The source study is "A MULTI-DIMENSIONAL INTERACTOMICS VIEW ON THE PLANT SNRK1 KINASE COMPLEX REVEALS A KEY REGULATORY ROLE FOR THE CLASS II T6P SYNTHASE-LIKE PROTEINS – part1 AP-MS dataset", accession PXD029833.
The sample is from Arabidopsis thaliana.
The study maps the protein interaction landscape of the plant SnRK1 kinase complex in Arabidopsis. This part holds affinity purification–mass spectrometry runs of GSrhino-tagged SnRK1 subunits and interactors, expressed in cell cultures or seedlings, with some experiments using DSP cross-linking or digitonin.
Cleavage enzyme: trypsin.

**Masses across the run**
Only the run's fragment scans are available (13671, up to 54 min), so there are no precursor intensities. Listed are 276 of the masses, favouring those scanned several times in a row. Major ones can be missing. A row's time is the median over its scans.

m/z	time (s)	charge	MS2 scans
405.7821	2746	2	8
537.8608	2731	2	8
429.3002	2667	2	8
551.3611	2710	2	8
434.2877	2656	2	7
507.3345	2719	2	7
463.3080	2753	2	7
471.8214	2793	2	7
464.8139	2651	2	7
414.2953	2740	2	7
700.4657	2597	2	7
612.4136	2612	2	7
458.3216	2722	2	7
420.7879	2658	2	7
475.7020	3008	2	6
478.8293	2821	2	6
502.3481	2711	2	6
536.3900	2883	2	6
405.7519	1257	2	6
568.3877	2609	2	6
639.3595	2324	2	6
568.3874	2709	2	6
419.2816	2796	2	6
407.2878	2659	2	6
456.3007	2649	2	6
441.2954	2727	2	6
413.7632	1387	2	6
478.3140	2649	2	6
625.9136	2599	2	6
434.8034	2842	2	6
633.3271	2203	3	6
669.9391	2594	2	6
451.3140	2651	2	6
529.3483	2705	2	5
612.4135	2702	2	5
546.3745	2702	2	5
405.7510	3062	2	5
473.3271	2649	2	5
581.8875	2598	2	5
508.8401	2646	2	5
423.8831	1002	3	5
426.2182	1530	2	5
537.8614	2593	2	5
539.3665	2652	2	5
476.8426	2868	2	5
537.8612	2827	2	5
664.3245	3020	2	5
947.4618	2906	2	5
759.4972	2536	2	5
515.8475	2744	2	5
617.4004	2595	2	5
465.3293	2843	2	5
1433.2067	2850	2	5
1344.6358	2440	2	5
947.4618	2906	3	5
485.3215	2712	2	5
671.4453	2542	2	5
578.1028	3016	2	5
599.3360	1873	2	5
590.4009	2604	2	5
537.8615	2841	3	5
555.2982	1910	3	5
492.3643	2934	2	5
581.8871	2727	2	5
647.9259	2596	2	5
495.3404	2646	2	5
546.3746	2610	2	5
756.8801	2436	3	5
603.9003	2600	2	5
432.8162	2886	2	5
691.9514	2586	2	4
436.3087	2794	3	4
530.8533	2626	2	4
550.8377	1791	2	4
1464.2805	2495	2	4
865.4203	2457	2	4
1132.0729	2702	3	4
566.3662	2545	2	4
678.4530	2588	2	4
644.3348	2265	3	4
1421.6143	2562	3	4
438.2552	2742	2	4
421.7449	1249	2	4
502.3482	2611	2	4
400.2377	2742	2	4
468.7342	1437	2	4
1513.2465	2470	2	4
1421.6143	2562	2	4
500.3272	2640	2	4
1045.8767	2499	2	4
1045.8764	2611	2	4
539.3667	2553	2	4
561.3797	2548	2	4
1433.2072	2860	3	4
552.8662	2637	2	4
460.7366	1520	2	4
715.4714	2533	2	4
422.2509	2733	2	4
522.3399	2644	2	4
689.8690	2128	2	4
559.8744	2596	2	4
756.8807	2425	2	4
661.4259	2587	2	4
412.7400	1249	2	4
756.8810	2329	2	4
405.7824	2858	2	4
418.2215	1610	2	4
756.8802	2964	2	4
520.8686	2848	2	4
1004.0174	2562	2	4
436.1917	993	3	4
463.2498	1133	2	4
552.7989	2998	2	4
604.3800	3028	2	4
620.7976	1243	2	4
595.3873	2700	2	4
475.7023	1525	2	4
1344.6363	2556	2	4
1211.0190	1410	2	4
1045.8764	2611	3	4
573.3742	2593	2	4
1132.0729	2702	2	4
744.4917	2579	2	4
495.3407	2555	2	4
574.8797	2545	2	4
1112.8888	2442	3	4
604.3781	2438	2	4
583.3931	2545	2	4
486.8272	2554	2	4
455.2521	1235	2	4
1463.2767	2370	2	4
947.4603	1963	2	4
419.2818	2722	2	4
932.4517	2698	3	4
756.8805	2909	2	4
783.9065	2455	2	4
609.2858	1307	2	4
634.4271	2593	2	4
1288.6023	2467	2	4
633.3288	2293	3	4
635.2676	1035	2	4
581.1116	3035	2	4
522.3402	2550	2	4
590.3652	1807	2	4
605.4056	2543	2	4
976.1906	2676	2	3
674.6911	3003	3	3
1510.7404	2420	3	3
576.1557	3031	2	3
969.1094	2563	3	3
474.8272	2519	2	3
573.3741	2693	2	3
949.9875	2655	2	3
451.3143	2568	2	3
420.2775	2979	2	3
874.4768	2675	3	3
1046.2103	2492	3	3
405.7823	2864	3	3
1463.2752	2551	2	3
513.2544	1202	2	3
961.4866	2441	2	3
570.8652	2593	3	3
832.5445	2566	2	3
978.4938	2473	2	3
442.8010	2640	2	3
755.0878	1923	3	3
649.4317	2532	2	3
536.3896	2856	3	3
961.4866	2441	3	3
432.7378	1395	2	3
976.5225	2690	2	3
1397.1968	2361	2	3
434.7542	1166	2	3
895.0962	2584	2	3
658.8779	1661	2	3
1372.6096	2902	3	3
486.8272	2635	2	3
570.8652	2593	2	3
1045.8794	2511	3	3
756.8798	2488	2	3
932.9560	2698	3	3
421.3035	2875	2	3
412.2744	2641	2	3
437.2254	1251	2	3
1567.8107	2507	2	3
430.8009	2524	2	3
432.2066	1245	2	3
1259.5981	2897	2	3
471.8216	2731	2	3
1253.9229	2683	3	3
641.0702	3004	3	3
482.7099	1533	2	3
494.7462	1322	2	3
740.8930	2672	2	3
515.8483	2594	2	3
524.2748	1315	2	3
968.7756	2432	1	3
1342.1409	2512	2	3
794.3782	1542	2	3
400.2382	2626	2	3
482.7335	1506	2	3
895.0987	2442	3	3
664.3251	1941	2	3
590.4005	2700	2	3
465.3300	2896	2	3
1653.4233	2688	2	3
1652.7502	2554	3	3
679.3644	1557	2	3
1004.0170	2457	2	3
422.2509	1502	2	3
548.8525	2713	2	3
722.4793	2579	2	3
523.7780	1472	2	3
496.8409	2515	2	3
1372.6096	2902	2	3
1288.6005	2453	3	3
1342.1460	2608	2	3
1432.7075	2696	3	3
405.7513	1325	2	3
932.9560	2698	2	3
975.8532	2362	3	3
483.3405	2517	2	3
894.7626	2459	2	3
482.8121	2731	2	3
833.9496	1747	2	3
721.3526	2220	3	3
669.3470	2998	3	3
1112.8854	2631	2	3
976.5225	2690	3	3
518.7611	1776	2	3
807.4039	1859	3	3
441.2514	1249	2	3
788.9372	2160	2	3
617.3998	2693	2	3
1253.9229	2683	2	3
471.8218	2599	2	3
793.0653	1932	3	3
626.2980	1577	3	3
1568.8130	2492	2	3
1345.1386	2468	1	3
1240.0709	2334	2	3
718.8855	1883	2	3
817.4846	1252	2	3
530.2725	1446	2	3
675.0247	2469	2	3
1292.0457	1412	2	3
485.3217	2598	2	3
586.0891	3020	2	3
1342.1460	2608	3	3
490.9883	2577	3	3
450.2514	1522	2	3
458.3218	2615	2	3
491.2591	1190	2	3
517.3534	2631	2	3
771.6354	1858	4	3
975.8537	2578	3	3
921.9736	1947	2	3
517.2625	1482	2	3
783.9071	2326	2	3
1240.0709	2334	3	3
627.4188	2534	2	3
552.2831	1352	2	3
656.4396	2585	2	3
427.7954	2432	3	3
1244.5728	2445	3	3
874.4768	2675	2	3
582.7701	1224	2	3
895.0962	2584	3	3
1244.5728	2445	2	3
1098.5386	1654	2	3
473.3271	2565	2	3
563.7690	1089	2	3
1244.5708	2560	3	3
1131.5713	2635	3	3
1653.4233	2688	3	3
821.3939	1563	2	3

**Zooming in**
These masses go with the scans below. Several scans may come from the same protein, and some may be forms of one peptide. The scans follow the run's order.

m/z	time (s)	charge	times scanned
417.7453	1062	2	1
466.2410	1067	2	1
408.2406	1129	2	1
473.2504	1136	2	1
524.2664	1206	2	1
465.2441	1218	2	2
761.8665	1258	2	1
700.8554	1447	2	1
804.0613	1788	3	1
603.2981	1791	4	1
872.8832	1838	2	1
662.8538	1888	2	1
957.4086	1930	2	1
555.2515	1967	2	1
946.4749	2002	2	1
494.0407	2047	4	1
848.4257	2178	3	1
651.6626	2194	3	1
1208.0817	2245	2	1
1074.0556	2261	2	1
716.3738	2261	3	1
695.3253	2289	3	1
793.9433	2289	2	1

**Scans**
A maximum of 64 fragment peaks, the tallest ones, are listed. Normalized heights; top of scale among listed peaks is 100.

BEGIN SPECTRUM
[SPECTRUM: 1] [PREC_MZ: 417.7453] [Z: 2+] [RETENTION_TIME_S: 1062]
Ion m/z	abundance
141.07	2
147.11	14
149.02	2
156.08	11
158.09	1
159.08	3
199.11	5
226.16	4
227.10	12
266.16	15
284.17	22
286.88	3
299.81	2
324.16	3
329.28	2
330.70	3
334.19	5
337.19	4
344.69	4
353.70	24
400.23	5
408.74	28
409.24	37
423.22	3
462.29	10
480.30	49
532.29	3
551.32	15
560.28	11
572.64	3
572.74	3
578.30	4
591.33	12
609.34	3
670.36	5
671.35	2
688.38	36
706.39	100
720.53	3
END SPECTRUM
Proposed sequence: KPEPVHK
Confidence in the match: near certain
Source protein: a variant or close relative of Eukaryotic translation initiation factor 3 subunit B (TIF3B1, Q9C5Z1)
Assignments: 147.11 is y1, 284.17 is y2, 480.30 is y4, 609.34 is y5, 706.39 is y6, 353.70 is y6²⁺, 226.16 is b2, 551.32 is b5, 688.38 is b6, 344.69 is b6²⁺, 266.16 is y2-H2O, 462.29 is y4-H2O, 591.33 is y5-H2O, 337.19 is b3-H2O, 671.35 is b6-NH3, 408.74 is parent-H2O²⁺, 409.24 is parent-NH3²⁺, 199.11 is PE-CO internal, 227.10 is PE internal, 324.16 is PEP internal, 334.19 is PVH internal, 423.22 is PEPV internal, 560.28 is PEPVH internal

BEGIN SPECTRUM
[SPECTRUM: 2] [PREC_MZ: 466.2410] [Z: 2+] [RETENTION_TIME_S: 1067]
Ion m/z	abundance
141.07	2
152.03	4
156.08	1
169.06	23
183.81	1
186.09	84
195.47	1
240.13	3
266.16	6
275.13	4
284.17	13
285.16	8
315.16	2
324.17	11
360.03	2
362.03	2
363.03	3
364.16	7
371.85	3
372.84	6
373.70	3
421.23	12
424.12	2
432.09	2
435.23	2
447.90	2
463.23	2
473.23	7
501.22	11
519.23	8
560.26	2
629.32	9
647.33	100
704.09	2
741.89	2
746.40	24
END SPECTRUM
Proposed sequence: GQVPEHHK
Confidence in the match: very likely
Source protein: Pyruvate decarboxylase 2 (PDC2, Q9FFT4)
Assignments: 284.17 is y2, 421.23 is y3, 647.33 is y5, 324.17 is y5²⁺, 746.40 is y6, 373.70 is y6²⁺, 186.09 is b2, 285.16 is b3, 266.16 is y2-H2O, 629.32 is y5-H2O, 315.16 is y5-H2O²⁺, 169.06 is b2-NH3, 275.13 is HH internal, 364.16 is PEH internal, 463.23 is VPEH internal, 501.22 is PEHH internal

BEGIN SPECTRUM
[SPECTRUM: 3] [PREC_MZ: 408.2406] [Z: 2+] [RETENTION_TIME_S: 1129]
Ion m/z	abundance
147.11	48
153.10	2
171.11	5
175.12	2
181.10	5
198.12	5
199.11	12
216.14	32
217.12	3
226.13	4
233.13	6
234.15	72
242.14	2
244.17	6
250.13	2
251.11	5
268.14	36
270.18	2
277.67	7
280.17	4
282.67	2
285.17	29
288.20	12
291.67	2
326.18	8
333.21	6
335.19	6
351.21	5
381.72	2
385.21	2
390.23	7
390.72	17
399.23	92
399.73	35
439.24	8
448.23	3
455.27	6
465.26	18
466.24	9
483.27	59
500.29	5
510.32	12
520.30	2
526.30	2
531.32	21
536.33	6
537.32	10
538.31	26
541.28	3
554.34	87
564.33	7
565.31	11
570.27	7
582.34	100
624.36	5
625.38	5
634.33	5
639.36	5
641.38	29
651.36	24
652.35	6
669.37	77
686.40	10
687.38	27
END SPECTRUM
Proposed sequence: QRPTVSK
Confidence in the match: very likely
Source protein: Protein SUPPRESSOR OF K(+) TRANSPORT GROWTH DEFECT 1 (SKD1, Q9ZNT0)
Assignments: 147.11 is y1, 234.15 is y2, 333.21 is y3, 531.32 is y5, 285.17 is b2, 483.27 is b4, 242.14 is b4²⁺, 582.34 is b5, 291.67 is b5²⁺, 669.37 is b6, 335.19 is b6²⁺, 216.14 is y2-H2O, 217.12 is y2-NH3, 268.14 is b2-NH3, 465.26 is b4-H2O, 466.24 is b4-NH3, 233.13 is b4-H2O²⁺, 564.33 is b5-H2O, 565.31 is b5-NH3, 282.67 is b5-H2O²⁺, 651.36 is b6-H2O, 652.35 is b6-NH3, 326.18 is b6-H2O²⁺, 455.27 is a4, 554.34 is a5, 641.38 is a6, 399.23 is parent-H2O²⁺, 399.73 is parent-NH3²⁺, 171.11 is PT-CO internal, 181.10 is PT-H2O internal, 199.11 is PT internal, 385.21 is PTVS internal

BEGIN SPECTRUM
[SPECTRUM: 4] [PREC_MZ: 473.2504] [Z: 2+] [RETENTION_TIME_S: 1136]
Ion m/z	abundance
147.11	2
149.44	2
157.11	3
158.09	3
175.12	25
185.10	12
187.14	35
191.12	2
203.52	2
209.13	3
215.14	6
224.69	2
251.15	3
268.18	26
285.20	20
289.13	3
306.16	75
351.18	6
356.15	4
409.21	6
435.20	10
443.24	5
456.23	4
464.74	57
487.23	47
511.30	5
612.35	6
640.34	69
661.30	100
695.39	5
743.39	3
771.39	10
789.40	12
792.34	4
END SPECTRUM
Proposed sequence: KRPEEMR
Confidence in the match: near certain
Source protein: Serine/arginine-rich SC35-like splicing factor SCL30 (SCL30, Q8L3X8)
Assignments: 175.12 is y1, 306.16 is y2, 435.20 is y3, 661.30 is y5, 409.21 is y6²⁺, 285.20 is b2, 511.30 is b4, 640.34 is b5, 771.39 is b6, 157.11 is y1-H2O, 158.09 is y1-NH3, 289.13 is y2-NH3, 268.18 is b2-NH3, 612.35 is a5, 743.39 is a6, 464.74 is parent-NH3²⁺, 356.15 is PEE internal

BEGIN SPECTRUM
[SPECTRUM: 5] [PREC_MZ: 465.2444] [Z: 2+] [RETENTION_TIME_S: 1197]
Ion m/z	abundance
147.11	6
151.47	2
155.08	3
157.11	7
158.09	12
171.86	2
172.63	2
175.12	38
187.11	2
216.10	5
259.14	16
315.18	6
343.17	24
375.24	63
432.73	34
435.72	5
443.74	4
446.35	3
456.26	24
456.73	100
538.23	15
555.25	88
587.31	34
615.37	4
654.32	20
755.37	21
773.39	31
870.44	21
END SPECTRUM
Proposed sequence: RGEPDVTR
Confidence in the match: near certain
Source protein: Serine/threonine-protein phosphatase PP2A-3 catalytic subunit (PP2A3, Q07100) (or a close relative)
Assignments: 175.12 is y1, 375.24 is y3, 587.31 is y5, 773.39 is y7, 343.17 is b3, 555.25 is b5, 654.32 is b6, 755.37 is b7, 158.09 is y1-NH3, 259.14 is y2-NH3, 538.23 is b5-NH3, 315.18 is a3, 456.73 is parent-NH3²⁺

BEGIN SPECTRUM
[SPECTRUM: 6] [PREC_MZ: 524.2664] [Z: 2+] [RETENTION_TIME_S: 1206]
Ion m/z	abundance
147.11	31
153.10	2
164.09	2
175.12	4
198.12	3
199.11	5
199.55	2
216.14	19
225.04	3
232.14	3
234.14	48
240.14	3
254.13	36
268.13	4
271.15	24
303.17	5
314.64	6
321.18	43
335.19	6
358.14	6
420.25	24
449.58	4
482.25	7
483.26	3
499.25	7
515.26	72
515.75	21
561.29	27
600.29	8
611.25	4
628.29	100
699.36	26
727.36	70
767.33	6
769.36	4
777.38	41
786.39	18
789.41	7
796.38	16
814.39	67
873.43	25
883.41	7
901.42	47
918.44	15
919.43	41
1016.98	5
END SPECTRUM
Proposed sequence: NRPMEVSSK
Confidence in the match: near certain
Source protein: rRNA biogenesis protein RRP36 (At1g12650, Q8W1E4)
Assignments: 147.11 is y1, 234.14 is y2, 321.18 is y3, 420.25 is y4, 777.38 is y7, 271.15 is b2, 499.25 is b4, 628.29 is b5, 314.64 is b5²⁺, 727.36 is b6, 814.39 is b7, 901.42 is b8, 216.14 is y2-H2O, 303.17 is y3-H2O, 254.13 is b2-NH3, 796.38 is b7-H2O, 883.41 is b8-H2O, 600.29 is a5, 699.36 is a6, 786.39 is a7, 873.43 is a8, 515.26 is parent-H2O²⁺, 515.75 is parent-NH3²⁺, 358.14 is PME internal

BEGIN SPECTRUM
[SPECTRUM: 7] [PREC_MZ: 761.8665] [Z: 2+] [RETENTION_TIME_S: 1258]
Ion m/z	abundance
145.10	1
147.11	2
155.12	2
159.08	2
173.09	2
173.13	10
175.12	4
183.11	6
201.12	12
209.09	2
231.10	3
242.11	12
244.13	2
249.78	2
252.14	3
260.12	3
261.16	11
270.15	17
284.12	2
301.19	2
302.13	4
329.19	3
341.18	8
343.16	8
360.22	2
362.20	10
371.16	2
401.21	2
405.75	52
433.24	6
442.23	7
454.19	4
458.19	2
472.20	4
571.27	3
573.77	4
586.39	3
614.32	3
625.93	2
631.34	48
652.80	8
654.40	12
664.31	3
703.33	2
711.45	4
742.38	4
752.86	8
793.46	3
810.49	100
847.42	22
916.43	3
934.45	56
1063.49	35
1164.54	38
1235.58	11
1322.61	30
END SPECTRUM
Proposed sequence: VTSATESSEPTATNK
Confidence in the match: near certain
Source protein: DM2 domain-containing protein (At2g14880, A0A5S9WY68)
Assignments: 147.11 is y1, 261.16 is y2, 362.20 is y3, 433.24 is y4, 631.34 is y6, 847.42 is y8, 934.45 is y9, 1063.49 is y10, 1164.54 is y11, 1235.58 is y12, 1322.61 is y13, 201.12 is b2, 244.13 is y2-NH3, 614.32 is y6-NH3, 742.38 is y7-H2O, 916.43 is y9-H2O, 573.77 is y11-H2O²⁺, 652.80 is y13-H2O²⁺, 703.33 is y14-H2O²⁺, 183.11 is b2-H2O, 270.15 is b3-H2O, 341.18 is b4-H2O, 442.23 is b5-H2O, 571.27 is b6-H2O, 173.13 is a2, 752.86 is parent-H2O²⁺, 145.10 is AT-CO internal, 159.08 is SA internal, 173.09 is AT internal, 231.10 is TE internal, 242.11 is TSA-H2O internal, 260.12 is TSA internal, 284.12 is ATE-H2O internal, 302.13 is ATE internal

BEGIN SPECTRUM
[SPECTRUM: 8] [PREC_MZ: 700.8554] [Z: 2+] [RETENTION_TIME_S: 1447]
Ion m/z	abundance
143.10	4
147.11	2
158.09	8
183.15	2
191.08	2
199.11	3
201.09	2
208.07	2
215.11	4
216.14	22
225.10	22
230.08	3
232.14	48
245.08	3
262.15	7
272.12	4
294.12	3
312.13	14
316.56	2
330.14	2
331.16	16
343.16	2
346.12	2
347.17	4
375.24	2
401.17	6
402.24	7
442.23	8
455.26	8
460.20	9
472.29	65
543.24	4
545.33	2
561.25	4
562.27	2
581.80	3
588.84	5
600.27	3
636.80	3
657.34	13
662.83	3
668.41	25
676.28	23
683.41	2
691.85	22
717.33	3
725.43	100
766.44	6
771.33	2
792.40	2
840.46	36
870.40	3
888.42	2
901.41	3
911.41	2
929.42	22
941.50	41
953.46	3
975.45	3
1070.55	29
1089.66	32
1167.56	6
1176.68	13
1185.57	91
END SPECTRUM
Proposed sequence: SKDETDGPVPLSR
Confidence in the match: near certain
Source protein: Uncharacterized protein (AN1_LOCUS16360, A0A654FJB8)
Assignments: 262.15 is y2, 375.24 is y3, 472.29 is y4, 668.41 is y6, 725.43 is y7, 840.46 is y8, 941.50 is y9, 1070.55 is y10, 1185.57 is y11, 657.34 is y12²⁺, 216.14 is b2, 331.16 is b3, 460.20 is b4, 561.25 is b5, 676.28 is b6, 929.42 is b9, 158.09 is y1-NH3, 455.26 is y4-NH3, 1167.56 is y11-H2O, 199.11 is b2-NH3, 543.24 is b5-H2O, 911.41 is b9-H2O, 691.85 is parent-H2O²⁺, 245.08 is DE internal, 346.12 is DET internal

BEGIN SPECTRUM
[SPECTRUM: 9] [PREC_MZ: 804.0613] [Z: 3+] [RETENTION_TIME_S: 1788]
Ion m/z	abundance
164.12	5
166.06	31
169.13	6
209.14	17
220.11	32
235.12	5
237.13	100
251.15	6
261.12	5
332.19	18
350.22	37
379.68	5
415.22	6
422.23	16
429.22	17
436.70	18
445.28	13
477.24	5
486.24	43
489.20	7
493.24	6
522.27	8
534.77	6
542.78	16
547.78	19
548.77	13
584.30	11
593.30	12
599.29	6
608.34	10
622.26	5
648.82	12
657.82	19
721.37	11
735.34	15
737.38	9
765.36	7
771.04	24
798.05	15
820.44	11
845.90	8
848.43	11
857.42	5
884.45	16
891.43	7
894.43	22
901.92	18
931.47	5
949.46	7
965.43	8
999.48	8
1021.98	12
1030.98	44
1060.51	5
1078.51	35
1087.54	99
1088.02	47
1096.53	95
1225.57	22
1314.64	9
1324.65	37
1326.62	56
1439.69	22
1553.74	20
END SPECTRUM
Proposed sequence: VHLGDTPHNLTEPDFEYLGQK
Confidence in the match: near certain
Source protein: Protein SUPPRESSOR OF K(+) TRANSPORT GROWTH DEFECT 1 (SKD1, Q9ZNT0)
Assignments: 332.19 is y3, 445.28 is y4, 608.34 is y5, 737.38 is y6, 884.45 is y7, 999.48 is y8, 1096.53 is y9, 548.77 is y9²⁺, 1225.57 is y10, 1326.62 is y11, 1439.69 is y12, 1553.74 is y13, 845.90 is y14²⁺, 894.43 is y15²⁺, 1030.98 is y18²⁺, 771.04 is y20³⁺, 237.13 is b2, 350.22 is b3, 522.27 is b5, 857.42 is b8, 429.22 is b8²⁺, 486.24 is b9²⁺, 542.78 is b10²⁺, 593.30 is b11²⁺, 1314.64 is b12, 657.82 is b12²⁺, 901.92 is b16²⁺, 1078.51 is y9-H2O, 1021.98 is y18-H2O²⁺, 477.24 is b9-H2O²⁺, 584.30 is b11-H2O²⁺, 648.82 is b12-H2O²⁺, 209.14 is a2, 798.05 is parent-H2O³⁺, 235.12 is PH internal, 251.15 is HL internal, 489.20 is EPDF internal

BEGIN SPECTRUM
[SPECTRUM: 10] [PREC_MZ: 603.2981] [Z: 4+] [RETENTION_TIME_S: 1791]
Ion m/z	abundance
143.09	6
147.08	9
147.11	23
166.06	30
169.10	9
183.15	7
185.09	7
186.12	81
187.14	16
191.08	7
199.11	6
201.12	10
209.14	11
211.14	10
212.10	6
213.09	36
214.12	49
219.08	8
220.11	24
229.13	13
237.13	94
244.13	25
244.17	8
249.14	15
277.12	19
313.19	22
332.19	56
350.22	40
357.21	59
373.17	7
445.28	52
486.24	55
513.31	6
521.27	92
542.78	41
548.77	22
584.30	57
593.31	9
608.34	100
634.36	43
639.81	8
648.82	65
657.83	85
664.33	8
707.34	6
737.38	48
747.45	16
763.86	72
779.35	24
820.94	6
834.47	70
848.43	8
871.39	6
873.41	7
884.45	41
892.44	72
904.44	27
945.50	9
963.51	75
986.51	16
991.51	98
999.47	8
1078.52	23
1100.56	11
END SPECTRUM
The same neutral mass as scan 9, at another charge and at about the same time. Recurring here: scan 9's b12²⁺, y3, y4, y5, y6, y7, y8 and y9²⁺.
Proposed sequence: VHLGDTPHNLTEPDFEYLGQK
Confidence in the match: near certain
Source protein: Protein SUPPRESSOR OF K(+) TRANSPORT GROWTH DEFECT 1 (SKD1, Q9ZNT0)
Assignments: 147.11 is y1, 332.19 is y3, 445.28 is y4, 608.34 is y5, 737.38 is y6, 884.45 is y7, 999.47 is y8, 548.77 is y9²⁺, 237.13 is b2, 350.22 is b3, 486.24 is b9²⁺, 542.78 is b10²⁺, 593.31 is b11²⁺, 657.83 is b12²⁺, 763.86 is b14²⁺, 1078.52 is y9-H2O, 584.30 is b11-H2O²⁺, 648.82 is b12-H2O²⁺, 209.14 is a2, 185.09 is PD-CO internal, 199.11 is TP internal, 213.09 is PD internal, 277.12 is FE internal
Likely interfering peptide: NVVLDEFGSPK (2+), giving 214.12 is b2, 244.17 is y2, 313.19 is b3, 664.33 is y6, 779.35 is y7, 892.44 is y8, 991.51 is y9

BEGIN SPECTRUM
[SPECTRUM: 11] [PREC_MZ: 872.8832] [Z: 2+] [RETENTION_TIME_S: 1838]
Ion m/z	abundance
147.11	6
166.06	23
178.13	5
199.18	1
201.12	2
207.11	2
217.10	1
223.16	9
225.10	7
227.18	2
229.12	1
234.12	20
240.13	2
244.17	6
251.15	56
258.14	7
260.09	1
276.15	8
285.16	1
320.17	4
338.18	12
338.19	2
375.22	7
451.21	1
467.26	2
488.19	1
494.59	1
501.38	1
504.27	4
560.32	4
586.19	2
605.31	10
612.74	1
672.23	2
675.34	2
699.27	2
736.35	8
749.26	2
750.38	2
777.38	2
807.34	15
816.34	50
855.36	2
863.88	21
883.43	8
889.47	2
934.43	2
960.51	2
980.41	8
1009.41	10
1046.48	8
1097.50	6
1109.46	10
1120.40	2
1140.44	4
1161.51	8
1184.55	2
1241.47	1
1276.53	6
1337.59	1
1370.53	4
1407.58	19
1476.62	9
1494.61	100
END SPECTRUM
Proposed sequence: IHSMDDYFMTEVEK
Confidence in the match: near certain
Source protein: hypothetical protein (At5g62760, A0A654GDK5)
Assignments: 147.11 is y1, 276.15 is y2, 375.22 is y3, 504.27 is y4, 605.31 is y5, 736.35 is y6, 883.43 is y7, 1046.48 is y8, 1161.51 is y9, 1276.53 is y10, 1407.58 is y11, 1494.61 is y12, 816.34 is y13²⁺, 251.15 is b2, 338.18 is b3, 699.27 is b6, 1009.41 is b8, 1140.44 is b9, 1241.47 is b10, 1370.53 is b11, 258.14 is y2-H2O, 1476.62 is y12-H2O, 807.34 is y13-H2O²⁺, 320.17 is b3-H2O, 451.21 is b4-H2O, 223.16 is a2, 863.88 is parent-H2O²⁺, 201.12 is EV-CO internal, 225.10 is HS internal, 229.12 is EV internal

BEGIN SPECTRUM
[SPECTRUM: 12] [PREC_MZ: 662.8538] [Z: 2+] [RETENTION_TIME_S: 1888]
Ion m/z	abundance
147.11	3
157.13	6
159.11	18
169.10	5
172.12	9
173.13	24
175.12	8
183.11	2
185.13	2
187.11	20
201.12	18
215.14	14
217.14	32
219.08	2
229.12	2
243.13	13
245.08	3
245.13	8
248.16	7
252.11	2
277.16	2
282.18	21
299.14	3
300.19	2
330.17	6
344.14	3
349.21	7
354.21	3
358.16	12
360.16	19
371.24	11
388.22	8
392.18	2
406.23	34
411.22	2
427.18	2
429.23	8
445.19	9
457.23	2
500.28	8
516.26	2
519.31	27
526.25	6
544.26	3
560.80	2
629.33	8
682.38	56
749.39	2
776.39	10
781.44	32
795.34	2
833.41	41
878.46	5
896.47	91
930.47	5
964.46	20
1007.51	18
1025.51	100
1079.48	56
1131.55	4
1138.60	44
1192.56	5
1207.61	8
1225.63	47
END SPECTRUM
Proposed sequence: VSLEDVYLGTTK
Confidence in the match: near certain
Source protein: Chaperone protein dnaJ 2 (ATJ2, P42825)
Assignments: 147.11 is y1, 248.16 is y2, 349.21 is y3, 406.23 is y4, 519.31 is y5, 682.38 is y6, 781.44 is y7, 896.47 is y8, 1025.51 is y9, 1138.60 is y10, 1225.63 is y11, 187.11 is b2, 300.19 is b3, 429.23 is b4, 544.26 is b5, 388.22 is y4-H2O, 878.46 is y8-H2O, 1007.51 is y9-H2O, 560.80 is y10-H2O²⁺, 1207.61 is y11-H2O, 169.10 is b2-H2O, 282.18 is b3-H2O, 411.22 is b4-H2O, 526.25 is b5-H2O, 159.11 is a2, 516.26 is a5, 173.13 is SL-CO internal, 183.11 is SL-H2O internal, 201.12 is SL internal, 215.14 is LE-CO internal, 243.13 is LE internal, 245.08 is ED internal, 277.16 is YL internal, 330.17 is SLE internal, 344.14 is EDV internal, 358.16 is LED internal, 445.19 is SLED internal, 457.23 is LEDV internal
Likely interfering peptide: MLDMGFEEPVR (2+), giving 175.12 is y1, 245.13 is b2, 360.16 is b3, 371.24 is y3, 500.28 is y4, 629.33 is y5, 776.39 is y6, 833.41 is y7, 964.46 is y8, 1079.48 is y9, 1192.56 is y10

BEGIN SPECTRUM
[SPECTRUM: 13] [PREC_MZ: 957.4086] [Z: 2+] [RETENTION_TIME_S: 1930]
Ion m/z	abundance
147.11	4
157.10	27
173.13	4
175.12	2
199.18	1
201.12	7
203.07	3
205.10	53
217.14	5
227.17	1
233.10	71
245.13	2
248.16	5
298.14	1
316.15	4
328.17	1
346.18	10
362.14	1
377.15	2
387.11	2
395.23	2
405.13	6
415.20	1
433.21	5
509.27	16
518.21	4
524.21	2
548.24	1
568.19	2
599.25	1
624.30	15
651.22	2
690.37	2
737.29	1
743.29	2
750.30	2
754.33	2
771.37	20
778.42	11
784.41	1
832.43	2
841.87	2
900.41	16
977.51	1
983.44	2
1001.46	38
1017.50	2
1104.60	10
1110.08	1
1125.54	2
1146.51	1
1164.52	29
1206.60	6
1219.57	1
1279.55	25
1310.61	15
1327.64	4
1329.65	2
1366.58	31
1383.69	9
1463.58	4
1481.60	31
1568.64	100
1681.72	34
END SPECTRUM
Proposed sequence: TMISDSDYTEFDNFTK
Confidence in the match: near certain
Source protein: Large ribosomal subunit protein uL4z (RPL4A, Q9SF40) (or a close relative)
Assignments: 147.11 is y1, 248.16 is y2, 395.23 is y3, 509.27 is y4, 624.30 is y5, 771.37 is y6, 900.41 is y7, 1001.46 is y8, 1164.52 is y9, 1279.55 is y10, 1366.58 is y11, 1481.60 is y12, 1568.64 is y13, 1681.72 is y14, 233.10 is b2, 346.18 is b3, 433.21 is b4, 548.24 is b5, 750.30 is b7, 983.44 is y8-H2O, 1146.51 is y9-H2O, 328.17 is b3-H2O, 415.20 is b4-H2O, 205.10 is a2, 173.13 is IS-CO internal, 201.12 is IS internal, 203.07 is SD internal, 217.14 is MI-CO internal, 245.13 is MI internal, 298.14 is ISD-H2O internal, 316.15 is ISD internal, 377.15 is FDN internal, 405.13 is SDSD internal, 524.21 is FDNF internal

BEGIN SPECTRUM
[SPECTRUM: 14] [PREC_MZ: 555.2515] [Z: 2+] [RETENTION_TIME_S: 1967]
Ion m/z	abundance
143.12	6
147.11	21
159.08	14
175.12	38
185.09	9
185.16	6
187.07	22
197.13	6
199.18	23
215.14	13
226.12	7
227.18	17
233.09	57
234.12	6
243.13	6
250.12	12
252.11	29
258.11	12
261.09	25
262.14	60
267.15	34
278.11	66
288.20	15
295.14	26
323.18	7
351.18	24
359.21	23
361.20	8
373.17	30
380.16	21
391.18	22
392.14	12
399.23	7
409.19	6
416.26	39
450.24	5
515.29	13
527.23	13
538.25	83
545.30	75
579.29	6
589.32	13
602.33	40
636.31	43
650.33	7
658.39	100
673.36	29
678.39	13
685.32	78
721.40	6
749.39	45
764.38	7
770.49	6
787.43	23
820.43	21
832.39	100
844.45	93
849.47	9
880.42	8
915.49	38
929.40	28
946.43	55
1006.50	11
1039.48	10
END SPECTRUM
Proposed sequence: YNFFFEDK
Confidence in the match: near certain
Source protein: rRNA biogenesis protein RRP36 (At1g12650, Q8W1E4)
Assignments: 147.11 is y1, 262.14 is y2, 391.18 is y3, 538.25 is y4, 685.32 is y5, 832.39 is y6, 946.43 is y7, 278.11 is b2, 373.17 is y3-H2O, 929.40 is y7-NH3, 261.09 is b2-NH3, 250.12 is a2, 392.14 is FED internal, 409.19 is NFF internal

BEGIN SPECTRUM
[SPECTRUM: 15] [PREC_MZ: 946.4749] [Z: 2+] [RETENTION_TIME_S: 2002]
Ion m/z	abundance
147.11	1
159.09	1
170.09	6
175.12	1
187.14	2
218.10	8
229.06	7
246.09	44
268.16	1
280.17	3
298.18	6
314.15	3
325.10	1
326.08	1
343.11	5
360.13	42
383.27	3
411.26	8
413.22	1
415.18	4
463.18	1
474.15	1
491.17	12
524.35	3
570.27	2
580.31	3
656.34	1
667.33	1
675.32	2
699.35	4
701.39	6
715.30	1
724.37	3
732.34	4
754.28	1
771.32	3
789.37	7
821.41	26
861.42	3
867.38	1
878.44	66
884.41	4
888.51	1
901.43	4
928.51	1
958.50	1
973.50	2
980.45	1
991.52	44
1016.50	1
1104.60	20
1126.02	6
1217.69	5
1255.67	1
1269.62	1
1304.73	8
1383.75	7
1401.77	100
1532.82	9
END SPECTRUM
Proposed sequence: NMNMPSLIIGPGSGYNVK
Confidence in the match: near certain
Source protein: hypothetical protein (At5g62760, A0A654GDK5)
Assignments: 147.11 is y1, 580.31 is y5, 724.37 is y7, 821.41 is y8, 878.44 is y9, 991.52 is y10, 1104.60 is y11, 1217.69 is y12, 1304.73 is y13, 1401.77 is y14, 701.39 is y14²⁺, 1532.82 is y15, 246.09 is b2, 360.13 is b3, 491.17 is b4, 901.43 is b8, 1383.75 is y14-H2O, 229.06 is b2-NH3, 343.11 is b3-NH3, 474.15 is b4-NH3, 771.32 is b7-NH3, 884.41 is b8-NH3, 218.10 is a2, 463.18 is a4, 268.16 is IGP internal, 280.17 is PSL-H2O internal, 298.18 is PSL internal, 411.26 is PSLI internal, 524.35 is PSLII internal

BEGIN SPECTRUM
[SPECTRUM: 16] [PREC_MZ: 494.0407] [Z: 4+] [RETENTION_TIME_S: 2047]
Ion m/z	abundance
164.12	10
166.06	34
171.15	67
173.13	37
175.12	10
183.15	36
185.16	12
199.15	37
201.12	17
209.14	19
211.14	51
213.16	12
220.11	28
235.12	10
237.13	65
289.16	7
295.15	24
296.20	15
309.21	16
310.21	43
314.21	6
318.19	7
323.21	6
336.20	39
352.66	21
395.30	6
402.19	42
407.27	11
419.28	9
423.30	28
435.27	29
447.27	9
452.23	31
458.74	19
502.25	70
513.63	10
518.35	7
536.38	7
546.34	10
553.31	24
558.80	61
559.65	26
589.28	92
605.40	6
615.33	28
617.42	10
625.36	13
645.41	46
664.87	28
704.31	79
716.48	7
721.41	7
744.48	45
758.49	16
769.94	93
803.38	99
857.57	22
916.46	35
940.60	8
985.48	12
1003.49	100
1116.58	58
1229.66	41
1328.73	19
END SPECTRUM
Proposed sequence: VVVHPLVLLSIVDHYNR
Confidence in the match: near certain
Source protein: 26S proteasome non-ATPase regulatory subunit 7 homolog A (RPN8A, O24412)
Assignments: 175.12 is y1, 289.16 is y2, 452.23 is y3, 589.28 is y4, 295.15 is y4²⁺, 704.31 is y5, 352.66 is y5²⁺, 803.38 is y6, 402.19 is y6²⁺, 916.46 is y7, 458.74 is y7²⁺, 1003.49 is y8, 502.25 is y8²⁺, 1116.58 is y9, 558.80 is y9²⁺, 1229.66 is y10, 615.33 is y10²⁺, 1328.73 is y11, 664.87 is y11²⁺, 721.41 is y12²⁺, 769.94 is y13²⁺, 513.63 is y13³⁺, 625.36 is y16³⁺, 435.27 is b4, 645.41 is b6, 323.21 is b6²⁺, 744.48 is b7, 857.57 is b8, 985.48 is y8-H2O, 171.15 is a2, 407.27 is a4, 617.42 is a6, 716.48 is a7, 173.13 is LS-CO internal, 183.15 is PL-CO internal, 185.16 is LV-CO internal, 201.12 is LS internal, 209.14 is VH-CO internal, 211.14 is PL internal, 213.16 is LV internal, 235.12 is HP internal, 237.13 is VH internal, 296.20 is LLS-H2O internal, 310.21 is PLV internal, 314.21 is LLS internal, 336.20 is VVH internal, 423.30 is PLVL internal, 447.27 is VHPL internal, 536.38 is PLVLL internal

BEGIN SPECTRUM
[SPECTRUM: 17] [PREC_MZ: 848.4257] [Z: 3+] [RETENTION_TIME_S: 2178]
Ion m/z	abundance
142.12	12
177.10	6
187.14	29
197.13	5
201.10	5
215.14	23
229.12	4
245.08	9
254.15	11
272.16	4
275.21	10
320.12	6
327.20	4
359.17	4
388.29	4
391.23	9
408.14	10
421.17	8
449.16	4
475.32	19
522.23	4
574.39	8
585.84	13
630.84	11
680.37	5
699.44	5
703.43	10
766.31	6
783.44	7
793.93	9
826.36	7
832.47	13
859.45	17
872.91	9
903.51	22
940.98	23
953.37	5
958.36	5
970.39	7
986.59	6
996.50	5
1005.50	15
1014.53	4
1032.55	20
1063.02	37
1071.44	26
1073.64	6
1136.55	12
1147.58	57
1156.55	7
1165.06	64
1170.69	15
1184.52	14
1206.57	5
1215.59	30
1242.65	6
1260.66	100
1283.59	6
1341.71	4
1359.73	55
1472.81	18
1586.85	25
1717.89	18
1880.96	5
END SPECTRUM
Proposed sequence: ITGFDEYMNLVLDEAEEVSIKK
Confidence in the match: near certain
Source protein: Small nuclear ribonucleoprotein E (PCP, Q9ZV45)
Assignments: 275.21 is y2, 388.29 is y3, 475.32 is y4, 574.39 is y5, 703.43 is y6, 832.47 is y7, 903.51 is y8, 1032.55 is y9, 1147.58 is y10, 1260.66 is y11, 630.84 is y11²⁺, 1359.73 is y12, 680.37 is y12²⁺, 1472.81 is y13, 1586.85 is y14, 793.93 is y14²⁺, 1717.89 is y15, 859.45 is y15²⁺, 1880.96 is y16, 940.98 is y16²⁺, 1005.50 is y17²⁺, 1063.02 is y18²⁺, 1136.55 is y19²⁺, 1165.06 is y20²⁺, 1215.59 is y21²⁺, 215.14 is b2, 272.16 is b3, 826.36 is b7, 1071.44 is b9, 1184.52 is b10, 1283.59 is b11, 1014.53 is y9-H2O, 1242.65 is y11-H2O, 1341.71 is y12-H2O, 996.50 is y17-H2O²⁺, 1156.55 is y20-NH3²⁺, 1206.57 is y21-H2O²⁺, 197.13 is b2-H2O, 254.15 is b3-H2O, 187.14 is a2, 229.12 is LD internal, 245.08 is DE internal, 320.12 is GFD internal, 327.20 is NLV internal, 359.17 is MNL internal, 408.14 is DEY internal, 421.17 is TGFD internal, 449.16 is GFDE internal, 522.23 is YMNL internal

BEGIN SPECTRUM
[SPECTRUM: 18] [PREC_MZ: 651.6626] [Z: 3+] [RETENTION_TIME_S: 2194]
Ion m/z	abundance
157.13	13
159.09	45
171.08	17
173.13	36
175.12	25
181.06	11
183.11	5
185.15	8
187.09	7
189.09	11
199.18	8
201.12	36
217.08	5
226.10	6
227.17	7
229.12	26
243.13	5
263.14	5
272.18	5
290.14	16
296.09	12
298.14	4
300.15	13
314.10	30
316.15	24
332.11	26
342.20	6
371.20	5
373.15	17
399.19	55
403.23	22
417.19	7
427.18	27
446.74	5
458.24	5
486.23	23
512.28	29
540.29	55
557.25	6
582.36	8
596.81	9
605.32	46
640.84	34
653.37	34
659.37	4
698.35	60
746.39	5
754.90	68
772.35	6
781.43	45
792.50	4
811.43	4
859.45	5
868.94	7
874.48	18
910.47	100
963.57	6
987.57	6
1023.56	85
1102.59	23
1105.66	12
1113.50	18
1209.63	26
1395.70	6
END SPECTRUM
Proposed sequence: ESDILDAWLEQLHLDR
Confidence in the match: near certain
Source protein: Zinc finger CCCH domain-containing protein 56 (At5g12850, Q9LXV4)
Assignments: 175.12 is y1, 290.14 is y2, 403.23 is y3, 540.29 is y4, 653.37 is y5, 781.43 is y6, 910.47 is y7, 1023.56 is y8, 512.28 is y8²⁺, 1209.63 is y9, 605.32 is y9²⁺, 640.84 is y10²⁺, 1395.70 is y11, 698.35 is y11²⁺, 754.90 is y12²⁺, 811.43 is y13²⁺, 868.94 is y14²⁺, 217.08 is b2, 332.11 is b3, 446.74 is y7-H2O²⁺, 596.81 is y9-NH3²⁺, 314.10 is b3-H2O, 427.18 is b4-H2O, 189.09 is a2, 199.18 is IL-CO internal, 201.12 is DI-CO internal, 227.17 is IL internal, 229.12 is DI internal, 243.13 is LE internal, 298.14 is SDI-H2O internal, 300.15 is LDA internal, 316.15 is SDI internal, 342.20 is DIL internal, 373.15 is DAW internal, 486.23 is LDAW internal, 159.09 is immonium W

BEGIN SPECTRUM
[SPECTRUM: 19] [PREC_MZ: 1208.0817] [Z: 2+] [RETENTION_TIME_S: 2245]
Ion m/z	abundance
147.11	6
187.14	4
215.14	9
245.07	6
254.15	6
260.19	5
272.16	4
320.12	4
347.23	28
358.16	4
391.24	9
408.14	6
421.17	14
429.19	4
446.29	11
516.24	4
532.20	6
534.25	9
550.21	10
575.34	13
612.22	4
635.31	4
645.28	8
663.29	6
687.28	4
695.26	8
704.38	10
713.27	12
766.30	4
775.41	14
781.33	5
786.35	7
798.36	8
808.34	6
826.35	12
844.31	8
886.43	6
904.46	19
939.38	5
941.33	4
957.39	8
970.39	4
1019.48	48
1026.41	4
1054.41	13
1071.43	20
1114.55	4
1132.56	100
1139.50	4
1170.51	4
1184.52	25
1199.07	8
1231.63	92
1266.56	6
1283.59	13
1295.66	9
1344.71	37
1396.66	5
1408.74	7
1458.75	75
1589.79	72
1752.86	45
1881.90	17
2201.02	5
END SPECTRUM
Against scan 17, the neutral mass is about 128.11 Da lighter. Shared peaks include that scan's b2, b3, b7, b9, b10 and b11. Moved by the same mass: that scan's y6 to 575.34 (y5 here), y7 to 704.38 (y6 here), y8 to 775.41 (y7 here), y9 to 904.46 (y8 here), y10 to 1019.48 (y9 here).
Proposed sequence: ITGFDEYMNLVLDEAEEVSIK
Confidence in the match: near certain
Source protein: Small nuclear ribonucleoprotein E (PCP, Q9ZV45)
Assignments: 147.11 is y1, 260.19 is y2, 347.23 is y3, 446.29 is y4, 575.34 is y5, 704.38 is y6, 775.41 is y7, 904.46 is y8, 1019.48 is y9, 1132.56 is y10, 1231.63 is y11, 1344.71 is y12, 1458.75 is y13, 1589.79 is y14, 1752.86 is y15, 1881.90 is y16, 2201.02 is y19, 215.14 is b2, 272.16 is b3, 534.25 is b5, 663.29 is b6, 826.35 is b7, 957.39 is b8, 1071.43 is b9, 1184.52 is b10, 1283.59 is b11, 1396.66 is b12, 1114.55 is y10-H2O, 254.15 is b3-H2O, 516.24 is b5-H2O, 645.28 is b6-H2O, 808.34 is b7-H2O, 939.38 is b8-H2O, 1054.41 is b9-NH3, 1266.56 is b11-NH3, 187.14 is a2, 798.36 is a7, 1199.07 is parent-H2O²⁺, 245.07 is DE internal, 320.12 is GFD internal, 358.16 is LDE internal, 408.14 is DEY internal, 421.17 is TGFD internal, 429.19 is LDEA internal

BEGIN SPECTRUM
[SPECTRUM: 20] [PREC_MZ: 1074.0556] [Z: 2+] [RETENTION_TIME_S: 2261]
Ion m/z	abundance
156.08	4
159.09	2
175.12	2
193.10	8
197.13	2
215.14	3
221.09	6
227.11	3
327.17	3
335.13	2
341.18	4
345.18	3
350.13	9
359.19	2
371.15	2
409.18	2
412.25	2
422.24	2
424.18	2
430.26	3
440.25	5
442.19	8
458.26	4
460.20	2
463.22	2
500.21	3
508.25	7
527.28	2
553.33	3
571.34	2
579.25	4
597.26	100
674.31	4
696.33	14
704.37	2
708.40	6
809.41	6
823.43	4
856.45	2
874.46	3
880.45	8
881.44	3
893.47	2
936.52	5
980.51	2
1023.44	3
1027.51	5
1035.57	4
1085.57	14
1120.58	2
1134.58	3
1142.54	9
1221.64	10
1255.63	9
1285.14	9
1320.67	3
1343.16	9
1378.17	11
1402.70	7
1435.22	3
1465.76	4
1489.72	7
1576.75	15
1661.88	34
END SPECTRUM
Proposed sequence: LTGSVLSSFLDFALVPGSEAH
Confidence in the match: toss-up
Alternatives: LTGSVISSFLDFALVPGSEAH (toss-up)
I/L variants: identical fragment masses.
Source protein: 26S proteasome non-ATPase regulatory subunit 3 homolog A (RPN3A, Q9LNU4) (or a close relative)
Assignments for the first candidate: 156.08 is y1, 227.11 is y2, 500.21 is y5, 597.26 is y6, 696.33 is y7, 809.41 is y8, 880.45 is y9, 1027.51 is y10, 1142.54 is y11, 1255.63 is y12, 1402.70 is y13, 1489.72 is y14, 1576.75 is y15, 215.14 is b2, 359.19 is b4, 458.26 is b5, 571.34 is b6, 1120.58 is b11, 579.25 is y6-H2O, 197.13 is b2-H2O, 341.18 is b4-H2O, 440.25 is b5-H2O, 553.33 is b6-H2O, 874.46 is b9-H2O, 1320.67 is b13-H2O, 430.26 is a5, 345.18 is TGSV internal, 371.15 is PGSE internal, 442.19 is PGSEA internal, 463.22 is SFLD internal

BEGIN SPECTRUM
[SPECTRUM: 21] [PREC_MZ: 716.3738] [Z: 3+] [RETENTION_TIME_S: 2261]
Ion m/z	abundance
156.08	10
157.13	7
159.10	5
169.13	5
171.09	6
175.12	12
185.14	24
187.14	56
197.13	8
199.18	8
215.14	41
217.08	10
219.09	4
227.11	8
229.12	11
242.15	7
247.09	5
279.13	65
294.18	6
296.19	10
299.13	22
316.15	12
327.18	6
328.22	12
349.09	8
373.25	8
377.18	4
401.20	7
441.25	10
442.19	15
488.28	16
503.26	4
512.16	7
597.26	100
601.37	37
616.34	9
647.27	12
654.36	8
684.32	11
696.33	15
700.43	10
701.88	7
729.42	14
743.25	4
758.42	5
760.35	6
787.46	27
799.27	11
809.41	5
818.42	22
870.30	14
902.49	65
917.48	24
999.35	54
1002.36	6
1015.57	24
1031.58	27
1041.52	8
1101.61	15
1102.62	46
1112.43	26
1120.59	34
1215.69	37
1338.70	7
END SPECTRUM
Proposed sequence: LTGSVLSSFLDFALVPGSEAH
Confidence in the match: toss-up
Alternatives: LTGSVISSFLDFALVPGSEAH (toss-up)
I/L variants: identical fragment masses.
Source protein: 26S proteasome non-ATPase regulatory subunit 3 homolog A (RPN3A, Q9LNU4) (or a close relative)
Assignments for the first candidate: 156.08 is y1, 227.11 is y2, 597.26 is y6, 299.13 is y6²⁺, 696.33 is y7, 809.41 is y8, 215.14 is b2, 1120.59 is b11, 1338.70 is b13, 197.13 is b2-H2O, 187.14 is a2, 442.19 is PGSEA internal

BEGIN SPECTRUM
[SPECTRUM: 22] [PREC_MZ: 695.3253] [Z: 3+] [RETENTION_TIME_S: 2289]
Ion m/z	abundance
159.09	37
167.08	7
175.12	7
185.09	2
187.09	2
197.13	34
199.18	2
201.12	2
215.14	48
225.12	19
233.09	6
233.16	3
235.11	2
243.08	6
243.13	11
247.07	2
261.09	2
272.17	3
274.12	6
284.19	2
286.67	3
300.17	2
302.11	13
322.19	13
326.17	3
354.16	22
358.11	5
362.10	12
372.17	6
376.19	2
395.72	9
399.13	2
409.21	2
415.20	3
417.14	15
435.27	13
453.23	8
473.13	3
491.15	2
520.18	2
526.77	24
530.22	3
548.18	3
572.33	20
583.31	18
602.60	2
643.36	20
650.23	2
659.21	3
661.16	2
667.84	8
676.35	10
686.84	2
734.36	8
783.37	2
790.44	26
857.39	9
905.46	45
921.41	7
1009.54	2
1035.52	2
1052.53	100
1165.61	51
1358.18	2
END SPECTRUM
Proposed sequence: ELEMDDWLFDFAHLFR
Confidence in the match: near certain
Source protein: Protein CLMP1 (CLMP1, O48802)
Assignments: 175.12 is y1, 322.19 is y2, 435.27 is y3, 572.33 is y4, 286.67 is y4²⁺, 643.36 is y5, 790.44 is y6, 395.72 is y6²⁺, 905.46 is y7, 453.23 is y7²⁺, 1052.53 is y8, 526.77 is y8²⁺, 1165.61 is y9, 583.31 is y9²⁺, 676.35 is y10²⁺, 921.41 is y14²⁺, 243.13 is b2, 372.17 is b3, 667.84 is y10-NH3²⁺, 225.12 is b2-H2O, 354.16 is b3-H2O, 215.14 is a2, 233.09 is EM-CO internal, 243.08 is EM-H2O internal, 247.07 is MD internal, 261.09 is EM internal, 272.17 is WL-CO internal, 274.12 is DW-CO internal, 300.17 is WL internal, 302.11 is DW internal, 362.10 is MDD internal, 376.19 is LFD internal, 415.20 is DWL internal, 417.14 is DDW internal, 491.15 is EMDD internal, 530.22 is DDWL internal, 548.18 is MDDW internal, 159.09 is immonium W

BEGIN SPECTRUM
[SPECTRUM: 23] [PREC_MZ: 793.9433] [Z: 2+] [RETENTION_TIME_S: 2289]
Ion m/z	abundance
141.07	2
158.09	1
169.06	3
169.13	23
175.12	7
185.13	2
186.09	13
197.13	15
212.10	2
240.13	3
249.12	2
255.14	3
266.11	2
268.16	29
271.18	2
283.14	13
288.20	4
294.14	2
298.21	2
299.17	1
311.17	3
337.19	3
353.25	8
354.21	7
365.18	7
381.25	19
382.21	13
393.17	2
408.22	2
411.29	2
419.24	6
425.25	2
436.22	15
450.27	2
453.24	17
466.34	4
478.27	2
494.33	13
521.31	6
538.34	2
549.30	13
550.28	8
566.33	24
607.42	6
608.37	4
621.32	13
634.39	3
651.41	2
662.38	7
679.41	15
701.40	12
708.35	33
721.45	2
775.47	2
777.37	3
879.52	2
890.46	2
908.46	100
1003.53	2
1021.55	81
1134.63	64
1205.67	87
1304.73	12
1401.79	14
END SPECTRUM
Proposed sequence: ANPVALLLSSAMMLR
Confidence in the match: near certain
Source protein: Isocitrate dehydrogenase [NAD] regulatory subunit 1, mitochondrial (IDH1, Q8LFC0) (or a close relative)
Assignments: 175.12 is y1, 288.20 is y2, 419.24 is y3, 550.28 is y4, 621.32 is y5, 708.35 is y6, 908.46 is y8, 1021.55 is y9, 1134.63 is y10, 1205.67 is y11, 1304.73 is y12, 1401.79 is y13, 701.40 is y13²⁺, 186.09 is b2, 283.14 is b3, 382.21 is b4, 453.24 is b5, 566.33 is b6, 679.41 is b7, 879.52 is b9, 271.18 is y2-NH3, 777.37 is y7-H2O, 890.46 is y8-H2O, 1003.53 is y9-H2O, 169.06 is b2-NH3, 266.11 is b3-NH3, 365.18 is b4-NH3, 436.22 is b5-NH3, 549.30 is b6-NH3, 662.38 is b7-NH3, 775.47 is b8-NH3, 158.09 is a2, 255.14 is a3, 354.21 is a4, 425.25 is a5, 651.41 is a7, 169.13 is PV-CO internal, 185.13 is AL internal, 197.13 is PV internal, 212.10 is NP internal, 268.16 is PVA internal, 298.21 is ALL internal, 311.17 is NPV internal, 381.25 is PVAL internal, 411.29 is ALLL internal, 494.33 is PVALL internal, 607.42 is PVALLL internal

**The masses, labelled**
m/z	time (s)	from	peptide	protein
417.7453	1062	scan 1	KPEPVHK	a variant or close relative of TIF3B1
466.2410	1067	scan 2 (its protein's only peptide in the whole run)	GQVPEHHK	PDC2 (rests on one peptide)
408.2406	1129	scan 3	QRPTVSK	SKD1
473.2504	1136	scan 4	KRPEEMR	SCL30
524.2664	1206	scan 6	NRPMEVSSK	rRNA biogenesis protein RRP36 (Q8W1E4)
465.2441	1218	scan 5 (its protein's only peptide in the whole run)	RGEPDVTR	PP2A3 (or a close relative) (rests on one peptide)
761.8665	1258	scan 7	VTSATESSEPTATNK	DM2 domain-containing protein (A0A5S9WY68)
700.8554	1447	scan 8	SKDETDGPVPLSR	Uncharacterized protein (A0A654FJB8)
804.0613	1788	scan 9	VHLGDTPHNLTEPDFEYLGQK	SKD1
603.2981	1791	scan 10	VHLGDTPHNLTEPDFEYLGQK	SKD1
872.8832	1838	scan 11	IHSMDDYFMTEVEK	hypothetical protein (A0A654GDK5)
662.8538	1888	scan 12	VSLEDVYLGTTK	ATJ2
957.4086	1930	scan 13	TMISDSDYTEFDNFTK	RPL4A (or a close relative)
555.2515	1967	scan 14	YNFFFEDK	rRNA biogenesis protein RRP36 (Q8W1E4)
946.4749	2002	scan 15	NMNMPSLIIGPGSGYNVK	hypothetical protein (A0A654GDK5)
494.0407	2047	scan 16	VVVHPLVLLSIVDHYNR	RPN8A
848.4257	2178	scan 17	ITGFDEYMNLVLDEAEEVSIKK	PCP
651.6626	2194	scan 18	ESDILDAWLEQLHLDR	At5g12850
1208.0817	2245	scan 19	ITGFDEYMNLVLDEAEEVSIK	PCP
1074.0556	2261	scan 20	LTGSVLSSFLDFALVPGSEAH (I or L uncertain)	RPN3A (or a close relative)
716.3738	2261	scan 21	LTGSVLSSFLDFALVPGSEAH (I or L uncertain)	RPN3A (or a close relative)
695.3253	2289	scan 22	ELEMDDWLFDFAHLFR	CLMP1
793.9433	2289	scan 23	ANPVALLLSSAMMLR	IDH1 (or a close relative)

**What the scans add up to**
- Scans 3, 9 and 10: 2 peptides of Protein SUPPRESSOR OF K(+) TRANSPORT GROWTH DEFECT 1 (SKD1, Q9ZNT0). These scans cover residues 310-330 and 412-418 of its 435 residues.
- Scans 6 and 14: 2 peptides of rRNA biogenesis protein RRP36 (At1g12650, Q8W1E4). These scans cover residues 77-85 and 123-130 of its 248 residues.
- Scans 11 and 15: 2 peptides of hypothetical protein (At5g62760, A0A654GDK5). These scans cover residues 310-323 and 575-592 of its 644 residues.
- Scans 17 and 19: 2 peptides of Small nuclear ribonucleoprotein E (PCP, Q9ZV45). These scans cover residues 43-64 of its 88 residues.